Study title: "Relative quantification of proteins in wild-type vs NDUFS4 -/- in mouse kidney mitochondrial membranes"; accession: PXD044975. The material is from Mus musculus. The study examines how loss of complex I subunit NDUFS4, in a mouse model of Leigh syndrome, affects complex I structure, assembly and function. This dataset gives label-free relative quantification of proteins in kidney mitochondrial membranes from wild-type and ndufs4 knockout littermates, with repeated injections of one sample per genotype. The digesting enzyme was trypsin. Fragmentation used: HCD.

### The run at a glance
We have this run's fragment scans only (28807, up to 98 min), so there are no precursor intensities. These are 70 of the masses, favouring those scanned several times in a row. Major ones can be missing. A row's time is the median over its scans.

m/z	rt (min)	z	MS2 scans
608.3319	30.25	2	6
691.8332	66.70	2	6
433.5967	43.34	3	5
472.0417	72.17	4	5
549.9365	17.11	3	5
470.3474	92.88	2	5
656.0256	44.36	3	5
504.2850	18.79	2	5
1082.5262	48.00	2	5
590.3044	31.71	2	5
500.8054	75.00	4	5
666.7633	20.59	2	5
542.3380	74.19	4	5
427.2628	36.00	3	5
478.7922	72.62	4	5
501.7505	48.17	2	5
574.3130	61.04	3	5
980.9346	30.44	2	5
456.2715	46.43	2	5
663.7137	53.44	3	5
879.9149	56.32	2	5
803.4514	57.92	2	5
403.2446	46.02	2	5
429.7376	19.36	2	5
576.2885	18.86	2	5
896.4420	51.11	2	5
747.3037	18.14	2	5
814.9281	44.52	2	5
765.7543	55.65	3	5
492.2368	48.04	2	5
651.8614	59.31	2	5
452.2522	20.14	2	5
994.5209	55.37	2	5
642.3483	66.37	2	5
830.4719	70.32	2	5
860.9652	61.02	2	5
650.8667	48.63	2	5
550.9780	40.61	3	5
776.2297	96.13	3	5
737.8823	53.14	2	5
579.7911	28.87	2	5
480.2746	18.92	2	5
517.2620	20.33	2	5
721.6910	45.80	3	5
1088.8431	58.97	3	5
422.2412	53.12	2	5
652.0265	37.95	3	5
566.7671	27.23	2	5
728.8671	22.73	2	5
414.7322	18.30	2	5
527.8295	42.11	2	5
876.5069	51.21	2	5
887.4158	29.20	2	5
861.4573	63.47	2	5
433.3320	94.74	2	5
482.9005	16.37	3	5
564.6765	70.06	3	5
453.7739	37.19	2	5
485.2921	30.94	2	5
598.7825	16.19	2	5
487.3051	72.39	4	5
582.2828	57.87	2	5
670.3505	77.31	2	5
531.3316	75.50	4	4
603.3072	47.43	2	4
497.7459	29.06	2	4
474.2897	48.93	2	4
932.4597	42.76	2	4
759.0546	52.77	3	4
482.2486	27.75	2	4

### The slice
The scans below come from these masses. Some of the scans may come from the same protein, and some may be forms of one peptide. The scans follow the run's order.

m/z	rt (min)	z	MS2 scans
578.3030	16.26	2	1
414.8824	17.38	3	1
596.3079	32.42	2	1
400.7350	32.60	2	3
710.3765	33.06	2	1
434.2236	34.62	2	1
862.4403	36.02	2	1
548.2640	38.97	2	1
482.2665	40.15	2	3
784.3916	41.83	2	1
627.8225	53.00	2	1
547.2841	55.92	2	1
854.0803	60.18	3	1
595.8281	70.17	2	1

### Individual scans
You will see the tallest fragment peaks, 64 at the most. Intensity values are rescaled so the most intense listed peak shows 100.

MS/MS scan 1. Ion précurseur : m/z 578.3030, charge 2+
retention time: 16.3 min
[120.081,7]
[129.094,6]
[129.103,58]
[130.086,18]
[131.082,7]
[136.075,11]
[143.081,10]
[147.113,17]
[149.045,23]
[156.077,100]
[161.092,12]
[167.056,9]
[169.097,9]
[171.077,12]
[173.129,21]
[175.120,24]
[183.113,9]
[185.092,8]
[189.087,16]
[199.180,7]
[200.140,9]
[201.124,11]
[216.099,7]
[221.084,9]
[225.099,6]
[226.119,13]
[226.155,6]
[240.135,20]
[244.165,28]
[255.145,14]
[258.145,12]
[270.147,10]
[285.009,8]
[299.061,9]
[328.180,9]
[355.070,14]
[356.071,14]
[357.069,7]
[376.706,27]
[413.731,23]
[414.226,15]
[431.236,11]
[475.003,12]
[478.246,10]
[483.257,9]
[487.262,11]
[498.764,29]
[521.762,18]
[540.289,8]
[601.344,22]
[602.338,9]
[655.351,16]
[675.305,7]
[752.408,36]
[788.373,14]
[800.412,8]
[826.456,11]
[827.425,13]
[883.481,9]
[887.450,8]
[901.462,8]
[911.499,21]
Ranking: {"ISGASEKDIVH": "99%"}
Protein: Glutamate dehydrogenase 1, mitochondrial (Glud1, P26443)
Interpreted peaks: 156.077 y1, 173.129 a2, 183.113 b2-H2O, 201.124 b2, 216.099 int SGA, 240.135 b3-H2O, 255.145 y2, 258.145 b3, 478.246 y9(2+), 483.257 y4, 521.762 y10(2+), 788.373 b8, 827.425 y7, 901.462 b9

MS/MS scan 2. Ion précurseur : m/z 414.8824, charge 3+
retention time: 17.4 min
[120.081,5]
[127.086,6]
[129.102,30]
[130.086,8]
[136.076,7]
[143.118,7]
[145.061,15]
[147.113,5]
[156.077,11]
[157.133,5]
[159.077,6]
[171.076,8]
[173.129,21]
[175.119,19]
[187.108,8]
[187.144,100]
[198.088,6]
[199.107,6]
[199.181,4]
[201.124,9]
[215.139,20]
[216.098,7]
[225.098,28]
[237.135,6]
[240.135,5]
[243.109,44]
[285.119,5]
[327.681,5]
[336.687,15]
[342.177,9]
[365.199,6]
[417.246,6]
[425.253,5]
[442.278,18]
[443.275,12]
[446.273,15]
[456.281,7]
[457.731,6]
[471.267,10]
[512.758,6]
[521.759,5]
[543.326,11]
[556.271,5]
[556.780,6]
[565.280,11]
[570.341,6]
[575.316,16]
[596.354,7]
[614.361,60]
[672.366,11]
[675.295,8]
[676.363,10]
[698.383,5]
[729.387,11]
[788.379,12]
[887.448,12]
Compared with scan 1, this peptide measures about 87.03 Da heavier. Recurring here: that scan's b2 and b8. Moved by the same mass, divided by the ion's charge: scan 1's y1 to 243.109 (y2 here), y2 to 342.177 (y3 here), y9(2+) to 521.759 (y10(2+) here), y10(2+) to 565.280 (y11(2+) here).
Ranking: {"ISGASEKDIVHS": "99%"}
Protein: Glutamate dehydrogenase 1, mitochondrial (Glud1, P26443)
Interpreted peaks: 173.129 a2, 198.088 int SGA-H2O, 201.124 b2, 216.098 int SGA, 225.098 y2-H2O, 240.135 b3-H2O, 243.109 y2, 342.177 y3, 456.281 int KDIV, 457.731 y8(2+), 512.758 y10-H2O(2+), 521.759 y10(2+), 556.271 y11-H2O(2+), 565.280 y11(2+), 698.383 y6, 788.379 b8

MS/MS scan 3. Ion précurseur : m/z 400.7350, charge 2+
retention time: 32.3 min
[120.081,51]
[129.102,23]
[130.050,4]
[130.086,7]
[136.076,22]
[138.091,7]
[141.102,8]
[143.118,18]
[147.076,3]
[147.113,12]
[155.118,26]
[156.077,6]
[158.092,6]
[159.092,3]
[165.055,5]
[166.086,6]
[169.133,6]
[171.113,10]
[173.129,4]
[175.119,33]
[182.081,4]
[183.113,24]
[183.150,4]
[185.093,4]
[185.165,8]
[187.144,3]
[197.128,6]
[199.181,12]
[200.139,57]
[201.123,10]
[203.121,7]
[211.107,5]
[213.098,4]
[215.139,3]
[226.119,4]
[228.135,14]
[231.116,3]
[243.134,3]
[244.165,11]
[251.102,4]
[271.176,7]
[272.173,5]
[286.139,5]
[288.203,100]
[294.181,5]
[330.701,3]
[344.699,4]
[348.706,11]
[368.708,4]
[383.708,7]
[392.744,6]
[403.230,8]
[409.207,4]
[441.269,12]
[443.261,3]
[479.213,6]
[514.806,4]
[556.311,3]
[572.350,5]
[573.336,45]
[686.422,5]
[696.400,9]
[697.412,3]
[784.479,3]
Ranking: {"NLGLDLR": "98%"}
Protein: Glutamate dehydrogenase 1, mitochondrial (Glud1, P26443)
Interpreted peaks: 158.092 y1-NH3, 175.119 y1, 200.139 a2, 211.107 b2-NH3, 228.135 b2, 271.176 y2-NH3, 286.139 int GLD, 288.203 y2, 403.230 y3, 556.311 y5-NH3, 573.336 y5, 686.422 y6

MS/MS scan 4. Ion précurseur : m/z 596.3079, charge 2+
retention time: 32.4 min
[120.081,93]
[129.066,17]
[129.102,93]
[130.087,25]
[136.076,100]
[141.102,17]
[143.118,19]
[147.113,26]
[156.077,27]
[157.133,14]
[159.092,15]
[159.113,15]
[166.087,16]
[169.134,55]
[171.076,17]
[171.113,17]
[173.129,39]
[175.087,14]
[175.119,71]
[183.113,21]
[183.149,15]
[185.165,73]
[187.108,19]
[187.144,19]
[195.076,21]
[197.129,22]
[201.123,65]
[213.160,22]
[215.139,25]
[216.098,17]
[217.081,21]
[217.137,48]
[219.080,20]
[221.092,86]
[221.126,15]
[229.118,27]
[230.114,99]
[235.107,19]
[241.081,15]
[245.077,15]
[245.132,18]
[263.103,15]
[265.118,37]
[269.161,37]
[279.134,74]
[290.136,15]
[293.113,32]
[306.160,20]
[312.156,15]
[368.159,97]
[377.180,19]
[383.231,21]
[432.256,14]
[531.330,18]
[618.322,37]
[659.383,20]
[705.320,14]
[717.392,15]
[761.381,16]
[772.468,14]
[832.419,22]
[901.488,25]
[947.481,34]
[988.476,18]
Ranking: {"LMSVQESLER": "25%"}
Protein: Glutamate dehydrogenase 1, mitochondrial (Glud1, P26443), if the peptide is right
Interpreted peaks: 175.119 y1, 217.137 a2, 245.132 b2, 761.381 y6, 947.481 y8

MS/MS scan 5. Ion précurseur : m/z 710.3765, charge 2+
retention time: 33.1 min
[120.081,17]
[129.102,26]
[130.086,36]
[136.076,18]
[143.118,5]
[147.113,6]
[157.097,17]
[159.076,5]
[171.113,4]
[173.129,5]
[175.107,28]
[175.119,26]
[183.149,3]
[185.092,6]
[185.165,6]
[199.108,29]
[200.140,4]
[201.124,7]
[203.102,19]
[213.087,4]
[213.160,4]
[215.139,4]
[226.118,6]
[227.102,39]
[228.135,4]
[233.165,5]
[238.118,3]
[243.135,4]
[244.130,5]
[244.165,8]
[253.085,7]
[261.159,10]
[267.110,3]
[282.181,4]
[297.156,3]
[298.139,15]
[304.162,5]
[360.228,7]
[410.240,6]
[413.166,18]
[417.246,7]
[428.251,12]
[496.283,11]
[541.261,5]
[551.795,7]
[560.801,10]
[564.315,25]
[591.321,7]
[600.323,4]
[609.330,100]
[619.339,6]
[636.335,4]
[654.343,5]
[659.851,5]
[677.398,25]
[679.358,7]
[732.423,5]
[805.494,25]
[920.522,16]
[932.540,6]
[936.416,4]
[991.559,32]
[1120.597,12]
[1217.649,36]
Ranking: {"TTPEADKIFLER": "99%"}
Protein: Glutamate dehydrogenase 1, mitochondrial (Glud1, P26443)
Interpreted peaks: 120.081 imm(F), 171.113 int TP-CO, 175.107 a2, 175.119 y1, 185.092 b2-H2O, 199.108 int TP, 203.102 b2, 215.139 int LE-CO, 227.102 int PE, 233.165 int IF-CO, 243.135 int LE, 244.130 int DK, 261.159 int IF, 298.139 int PEA, 304.162 y2, 413.166 int PEAD, 417.246 y3, 428.251 int ADKI, 496.283 y8(2+), 541.261 int PEADK, 551.795 y9-H2O(2+), 560.801 y9(2+), 564.315 y4, 600.323 y10-H2O(2+), 609.330 y10(2+), 654.343 int PEADKI, 659.851 y11(2+), 677.398 y5, 805.494 y6, 920.522 y7, 991.559 y8, 1120.597 y9, 1217.649 y10

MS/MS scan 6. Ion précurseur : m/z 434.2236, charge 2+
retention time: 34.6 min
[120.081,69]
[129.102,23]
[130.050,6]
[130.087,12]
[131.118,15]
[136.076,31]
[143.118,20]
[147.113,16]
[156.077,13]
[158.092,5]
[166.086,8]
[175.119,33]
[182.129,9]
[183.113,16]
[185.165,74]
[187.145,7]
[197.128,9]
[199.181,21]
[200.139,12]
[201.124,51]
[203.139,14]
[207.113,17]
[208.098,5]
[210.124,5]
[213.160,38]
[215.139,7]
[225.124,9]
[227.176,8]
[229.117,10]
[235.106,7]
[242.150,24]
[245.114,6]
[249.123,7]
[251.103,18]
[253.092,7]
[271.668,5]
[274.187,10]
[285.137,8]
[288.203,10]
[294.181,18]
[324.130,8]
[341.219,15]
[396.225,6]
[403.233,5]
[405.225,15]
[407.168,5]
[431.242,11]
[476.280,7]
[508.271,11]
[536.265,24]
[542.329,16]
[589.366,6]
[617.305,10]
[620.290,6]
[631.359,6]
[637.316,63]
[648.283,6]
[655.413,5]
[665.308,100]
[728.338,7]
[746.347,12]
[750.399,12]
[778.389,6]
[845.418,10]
Ranking: {"RFTMELA": "85%"}
Protein: Glutamate dehydrogenase 1, mitochondrial (Glud1, P26443)
Interpreted peaks: 120.081 imm(F), 203.139 y2, 405.225 b3, 508.271 a4, 536.265 b4, 637.316 a5, 648.283 b5-NH3, 665.308 b5, 750.399 a6, 778.389 b6

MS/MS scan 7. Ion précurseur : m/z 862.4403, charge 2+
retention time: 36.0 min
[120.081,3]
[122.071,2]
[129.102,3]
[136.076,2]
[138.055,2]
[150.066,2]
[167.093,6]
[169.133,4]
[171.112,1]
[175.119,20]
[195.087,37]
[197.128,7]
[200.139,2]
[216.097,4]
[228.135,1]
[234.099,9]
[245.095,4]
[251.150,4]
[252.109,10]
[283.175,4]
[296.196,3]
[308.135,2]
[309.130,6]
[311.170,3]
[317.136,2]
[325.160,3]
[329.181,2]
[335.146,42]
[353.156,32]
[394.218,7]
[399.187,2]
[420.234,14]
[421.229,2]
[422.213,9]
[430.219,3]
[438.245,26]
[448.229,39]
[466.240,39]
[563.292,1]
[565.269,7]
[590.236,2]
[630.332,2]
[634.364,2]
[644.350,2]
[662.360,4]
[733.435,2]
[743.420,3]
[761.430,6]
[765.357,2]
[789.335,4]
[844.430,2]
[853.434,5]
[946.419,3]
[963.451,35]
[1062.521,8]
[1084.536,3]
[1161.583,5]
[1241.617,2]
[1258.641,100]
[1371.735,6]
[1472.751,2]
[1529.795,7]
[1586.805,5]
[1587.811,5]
Ranking: {"HGGTIPVVPTAEFQDR": "99%"}
Protein: Glutamate dehydrogenase 1, mitochondrial (Glud1, P26443)
Interpreted peaks: 120.081 imm(F), 167.093 a2, 169.133 int PV-CO, 175.119 y1, 195.087 b2, 197.128 int PV, 216.097 int GGT, 234.099 b3-H2O, 252.109 b3, 296.196 int PVV, 325.160 a4, 329.181 int GGTI, 335.146 b4-H2O, 353.156 b4, 399.187 int PTAE, 438.245 a5, 448.229 b5-H2O, 466.240 b5, 563.292 b6, 565.269 y4, 634.364 a7, 644.350 b7-H2O, 662.360 b7, 733.435 a8, 743.420 b8-H2O, 761.430 b8, 765.357 y6, 853.434 precursor-H2O(2+), 946.419 y8-NH3, 963.451 y8, 1062.521 y9, 1161.583 y10, 1241.617 y11-NH3, 1258.641 y11, 1371.735 y12, 1529.795 y14, 1586.805 y15, 1587.811 y15 isotope

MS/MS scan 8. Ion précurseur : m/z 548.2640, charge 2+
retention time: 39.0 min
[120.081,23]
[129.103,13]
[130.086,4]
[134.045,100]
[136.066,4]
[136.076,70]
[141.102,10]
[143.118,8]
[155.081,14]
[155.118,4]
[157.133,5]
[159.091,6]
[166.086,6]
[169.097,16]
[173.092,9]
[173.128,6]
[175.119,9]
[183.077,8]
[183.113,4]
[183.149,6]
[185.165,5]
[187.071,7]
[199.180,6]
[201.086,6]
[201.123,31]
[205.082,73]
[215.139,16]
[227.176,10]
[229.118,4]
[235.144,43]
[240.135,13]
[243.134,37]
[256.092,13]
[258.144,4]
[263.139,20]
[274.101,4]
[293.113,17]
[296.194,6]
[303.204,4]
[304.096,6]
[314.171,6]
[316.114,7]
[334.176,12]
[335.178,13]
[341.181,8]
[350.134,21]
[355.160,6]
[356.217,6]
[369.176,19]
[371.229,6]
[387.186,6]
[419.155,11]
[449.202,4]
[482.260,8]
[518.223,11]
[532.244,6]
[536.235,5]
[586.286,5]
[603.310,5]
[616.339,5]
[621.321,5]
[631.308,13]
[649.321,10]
Ranking: {"VYEGSILEAD": "99%"}
Protein: Glutamate dehydrogenase 1, mitochondrial (Glud1, P26443)
Interpreted peaks: 134.045 y1, 136.076 imm(Y), 173.092 int EA-CO, 173.128 int SI-CO, 183.077 int EA-H2O, 183.113 int SI-H2O, 187.071 y2-H2O, 199.180 int IL-CO, 201.086 int EA, 201.123 int SI, 205.082 y2, 215.139 int LE-CO, 227.176 int IL, 235.144 a2, 240.135 int GSI-H2O, 243.134 int LE, 256.092 int EGS-H2O, 258.144 int GSI, 263.139 b2, 274.101 int EGS, 293.113 int YE, 314.171 int LEA, 316.114 y3-H2O, 350.134 int YEG, 356.217 int ILE, 371.229 int GSIL, 387.186 int EGSI, 449.202 b4, 518.223 b5-H2O, 536.235 b5, 621.321 a6, 631.308 b6-H2O, 649.321 b6

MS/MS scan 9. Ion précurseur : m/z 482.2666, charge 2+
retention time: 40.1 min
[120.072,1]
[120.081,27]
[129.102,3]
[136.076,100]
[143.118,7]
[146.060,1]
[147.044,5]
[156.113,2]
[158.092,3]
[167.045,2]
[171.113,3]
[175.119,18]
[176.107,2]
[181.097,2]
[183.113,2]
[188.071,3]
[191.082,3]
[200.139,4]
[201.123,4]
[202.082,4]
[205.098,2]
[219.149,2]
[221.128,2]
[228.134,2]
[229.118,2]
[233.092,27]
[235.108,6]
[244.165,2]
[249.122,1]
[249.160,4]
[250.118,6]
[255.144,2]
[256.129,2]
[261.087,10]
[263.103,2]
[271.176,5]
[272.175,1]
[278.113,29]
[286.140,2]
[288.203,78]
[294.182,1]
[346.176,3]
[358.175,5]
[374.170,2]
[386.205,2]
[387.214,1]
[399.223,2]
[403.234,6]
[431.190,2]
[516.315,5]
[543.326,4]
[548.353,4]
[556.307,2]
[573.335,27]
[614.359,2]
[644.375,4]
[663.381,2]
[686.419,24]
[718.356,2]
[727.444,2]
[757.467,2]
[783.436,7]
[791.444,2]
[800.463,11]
Against scan 3, this peptide measures about 163.06 Da heavier. Recurring here: that scan's y1, y2, y3, y5 and y6.
Ranking: {"YNLGLDLR": "99%"}
Protein: Glutamate dehydrogenase 1, mitochondrial (Glud1, P26443)
Interpreted peaks: 136.076 imm(Y), 143.118 int LG-CO, 158.092 y1-NH3, 171.113 int LG, 175.119 y1, 200.139 int NL-CO, 201.123 int LD-CO, 228.134 int NL, 229.118 int LD, 250.118 a2, 261.087 b2-NH3, 271.176 y2-NH3, 278.113 b2, 286.140 int GLD, 288.203 y2, 374.170 b3-NH3, 386.205 y3-NH3, 399.223 int LGLD, 403.234 y3, 431.190 b4-NH3, 516.315 y4, 556.307 y5-NH3, 573.335 y5, 686.419 y6, 783.436 y7-NH3, 800.463 y7

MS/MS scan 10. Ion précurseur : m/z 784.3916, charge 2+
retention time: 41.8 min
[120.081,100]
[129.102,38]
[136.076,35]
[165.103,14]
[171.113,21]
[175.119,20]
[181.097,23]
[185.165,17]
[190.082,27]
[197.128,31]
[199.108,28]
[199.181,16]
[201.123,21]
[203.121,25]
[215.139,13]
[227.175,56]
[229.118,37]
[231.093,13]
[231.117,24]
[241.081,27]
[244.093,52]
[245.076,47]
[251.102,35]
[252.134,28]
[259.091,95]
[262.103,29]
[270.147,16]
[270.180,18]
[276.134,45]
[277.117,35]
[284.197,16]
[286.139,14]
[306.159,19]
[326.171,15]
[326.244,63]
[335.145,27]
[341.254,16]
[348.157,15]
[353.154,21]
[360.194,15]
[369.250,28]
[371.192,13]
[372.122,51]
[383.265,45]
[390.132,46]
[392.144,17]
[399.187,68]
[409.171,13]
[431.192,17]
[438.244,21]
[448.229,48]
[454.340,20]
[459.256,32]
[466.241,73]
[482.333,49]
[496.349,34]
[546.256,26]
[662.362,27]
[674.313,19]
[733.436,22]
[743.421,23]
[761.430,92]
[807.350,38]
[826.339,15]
Against scan 7, the neutral mass is about 156.10 Da lighter. The peaks in common include that scan's b4, b5, b7 and b8. Shifted by that mass: that scan's y4 to 409.171 (y3 here), y8 to 807.350 (y7 here).
Ranking: {"HGGTIPVVPTAEFQD": "90%"}
Protein: Glutamate dehydrogenase 1, mitochondrial (Glud1, P26443)
Interpreted peaks: 120.081 imm(F), 244.093 y2-H2O, 245.076 y2-NH3, 252.134 int PTA-H2O, 262.103 y2, 270.147 int PTA, 335.145 b4-H2O, 348.157 int AEF, 353.154 b4, 392.144 y3-NH3, 399.187 int PTAE, 409.171 y3, 438.244 a5, 448.229 b5-H2O, 466.241 b5, 546.256 int PTAEF, 662.362 b7, 674.313 int PTAEFQ, 733.436 a8, 743.421 b8-H2O, 761.430 b8, 807.350 y7

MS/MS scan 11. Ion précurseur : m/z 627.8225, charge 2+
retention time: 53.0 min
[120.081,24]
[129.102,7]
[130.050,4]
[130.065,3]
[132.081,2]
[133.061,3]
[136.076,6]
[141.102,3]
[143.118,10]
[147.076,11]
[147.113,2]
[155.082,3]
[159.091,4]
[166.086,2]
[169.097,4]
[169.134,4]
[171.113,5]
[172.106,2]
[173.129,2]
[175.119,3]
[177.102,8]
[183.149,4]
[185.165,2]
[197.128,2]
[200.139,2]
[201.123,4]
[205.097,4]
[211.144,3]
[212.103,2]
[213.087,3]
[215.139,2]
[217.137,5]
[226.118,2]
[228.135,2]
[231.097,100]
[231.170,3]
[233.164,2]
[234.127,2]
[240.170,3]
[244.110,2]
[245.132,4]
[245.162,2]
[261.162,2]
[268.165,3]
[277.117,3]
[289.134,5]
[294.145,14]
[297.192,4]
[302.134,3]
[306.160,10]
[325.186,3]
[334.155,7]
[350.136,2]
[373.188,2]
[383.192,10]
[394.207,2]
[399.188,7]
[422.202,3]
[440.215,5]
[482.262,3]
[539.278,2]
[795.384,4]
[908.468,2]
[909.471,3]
Ranking: {"GFIGPGIDVPAPD": "40%"}
Protein: Glutamate dehydrogenase 1, mitochondrial (Glud1, P26443), if the peptide is right
Interpreted peaks: 120.081 imm(F), 141.102 int PA-CO, 143.118 int IG-CO, 155.082 int GP, 169.097 int PA, 169.134 int VP-CO, 171.113 int IG, 177.102 a2, 197.128 int VP, 205.097 b2, 212.103 int GPG, 213.087 y2-H2O, 231.097 y2, 233.164 int FI-CO, 261.162 int FI, 268.165 int IGP, 302.134 y3, 325.186 int IGPG, 383.192 int PGID, 399.188 y4, 482.262 int PGIDV

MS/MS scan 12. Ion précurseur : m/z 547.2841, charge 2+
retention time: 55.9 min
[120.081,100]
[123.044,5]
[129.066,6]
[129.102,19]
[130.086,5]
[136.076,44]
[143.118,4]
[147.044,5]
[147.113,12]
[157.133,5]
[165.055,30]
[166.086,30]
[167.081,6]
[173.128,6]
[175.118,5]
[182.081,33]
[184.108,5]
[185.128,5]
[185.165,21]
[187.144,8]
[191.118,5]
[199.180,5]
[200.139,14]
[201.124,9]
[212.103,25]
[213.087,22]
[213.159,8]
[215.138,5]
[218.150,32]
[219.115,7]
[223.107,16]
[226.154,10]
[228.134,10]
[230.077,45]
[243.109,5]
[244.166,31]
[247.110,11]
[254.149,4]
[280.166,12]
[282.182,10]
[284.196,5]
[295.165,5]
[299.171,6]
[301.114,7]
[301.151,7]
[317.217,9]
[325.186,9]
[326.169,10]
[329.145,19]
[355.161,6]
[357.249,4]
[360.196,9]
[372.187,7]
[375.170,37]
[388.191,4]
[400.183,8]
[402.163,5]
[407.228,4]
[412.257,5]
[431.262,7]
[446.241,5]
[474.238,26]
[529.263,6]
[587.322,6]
Ranking: {"NIM(ox)VIPDLY": "99%"}
Protein: Glutamate dehydrogenase 1, mitochondrial (Glud1, P26443)
Interpreted peaks: 136.076 imm(Y), 182.081 y1, 200.139 a2, 228.134 b2, 295.165 y2, 326.169 int IPD, 360.196 int IM(ox)V, 375.170 b3, 446.241 a4, 474.238 b4, 587.322 b5

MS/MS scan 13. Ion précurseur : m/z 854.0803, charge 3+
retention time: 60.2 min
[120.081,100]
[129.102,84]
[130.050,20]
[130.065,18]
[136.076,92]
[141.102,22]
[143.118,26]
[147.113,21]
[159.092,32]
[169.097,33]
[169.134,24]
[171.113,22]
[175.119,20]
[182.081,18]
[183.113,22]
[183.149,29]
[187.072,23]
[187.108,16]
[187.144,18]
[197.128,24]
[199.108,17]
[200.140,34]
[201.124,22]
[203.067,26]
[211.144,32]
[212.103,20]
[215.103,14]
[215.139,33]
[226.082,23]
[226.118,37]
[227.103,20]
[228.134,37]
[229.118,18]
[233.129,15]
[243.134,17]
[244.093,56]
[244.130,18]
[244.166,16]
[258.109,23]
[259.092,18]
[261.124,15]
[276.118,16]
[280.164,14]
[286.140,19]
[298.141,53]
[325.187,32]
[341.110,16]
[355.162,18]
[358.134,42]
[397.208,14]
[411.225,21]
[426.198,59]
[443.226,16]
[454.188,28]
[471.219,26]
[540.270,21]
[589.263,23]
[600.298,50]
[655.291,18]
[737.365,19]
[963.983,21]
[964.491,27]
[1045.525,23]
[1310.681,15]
Ranking: {"GGENIYPAELEDFFLKHPQVQE": "90%"}
Protein: Medium-chain acyl-CoA ligase ACSF2, mitochondrial (Acsf2, Q8VCW8)
Interpreted peaks: 120.081 imm(F), 130.050 y1-H2O, 136.076 imm(Y), 226.082 b3-H2O, 244.093 b3, 258.109 y2-H2O, 259.092 y2-NH3, 276.118 y2, 298.141 int PAE, 325.187 int PQV, 341.110 b4-NH3, 358.134 b4, 411.225 int PAEL, 443.226 a5, 454.188 b5-NH3, 471.219 b5, 540.270 int PAELE, 600.298 y5, 655.291 int PAELED, 737.365 y6, 963.983 y16(2+), 964.491 y16(2+) isotope, 1045.525 y17(2+)

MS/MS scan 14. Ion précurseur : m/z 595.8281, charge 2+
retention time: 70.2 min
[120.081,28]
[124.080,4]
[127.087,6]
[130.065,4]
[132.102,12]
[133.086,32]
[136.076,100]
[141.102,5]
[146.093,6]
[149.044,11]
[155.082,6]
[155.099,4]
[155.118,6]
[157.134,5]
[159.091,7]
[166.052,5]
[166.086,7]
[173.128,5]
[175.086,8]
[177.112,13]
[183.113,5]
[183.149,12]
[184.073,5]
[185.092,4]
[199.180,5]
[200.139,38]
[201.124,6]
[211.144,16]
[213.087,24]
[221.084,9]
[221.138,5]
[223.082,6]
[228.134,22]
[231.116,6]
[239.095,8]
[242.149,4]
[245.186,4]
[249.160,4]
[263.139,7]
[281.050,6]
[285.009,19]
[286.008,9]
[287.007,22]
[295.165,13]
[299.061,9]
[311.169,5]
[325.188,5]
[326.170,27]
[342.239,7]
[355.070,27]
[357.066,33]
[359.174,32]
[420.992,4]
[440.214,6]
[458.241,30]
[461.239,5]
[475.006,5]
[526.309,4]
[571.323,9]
Ranking: {"NIMVIPDLYL": "99%"}
Protein: Glutamate dehydrogenase 1, mitochondrial (Glud1, P26443)
Interpreted peaks: 132.102 y1, 136.076 imm(Y), 200.139 a2, 228.134 b2, 295.165 y2, 326.170 int IPD, 359.174 b3, 458.241 b4, 571.323 b5

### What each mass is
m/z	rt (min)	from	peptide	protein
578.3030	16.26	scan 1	ISGASEKDIVH	Glud1
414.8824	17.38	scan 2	ISGASEKDIVHS	Glud1
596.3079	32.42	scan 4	LMSVQESLER (only a guess)	Glud1, if the peptide is right
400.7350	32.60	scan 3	NLGLDLR	Glud1
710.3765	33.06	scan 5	TTPEADKIFLER	Glud1
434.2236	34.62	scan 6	RFTMELA	Glud1
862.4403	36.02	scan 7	HGGTIPVVPTAEFQDR	Glud1
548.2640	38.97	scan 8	VYEGSILEAD	Glud1
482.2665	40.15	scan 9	YNLGLDLR	Glud1
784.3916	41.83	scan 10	HGGTIPVVPTAEFQD	Glud1
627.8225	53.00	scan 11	GFIGPGIDVPAPD (only a guess)	Glud1, if the peptide is right
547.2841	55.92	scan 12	NIM(ox)VIPDLY	Glud1
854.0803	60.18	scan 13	GGENIYPAELEDFFLKHPQVQE	Acsf2
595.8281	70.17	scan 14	NIMVIPDLYL	Glud1

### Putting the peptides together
- Scans 1, 2, 3, 5, 6, 7, 8, 9, 10, 12 and 14: 11 peptides of Glutamate dehydrogenase 1, mitochondrial (Glud1, P26443). These scans cover residues 204-210, 366-375, 409-430, 481-508 and 528-535 of its 558 residues. Scans 4 and 11 may belong here too.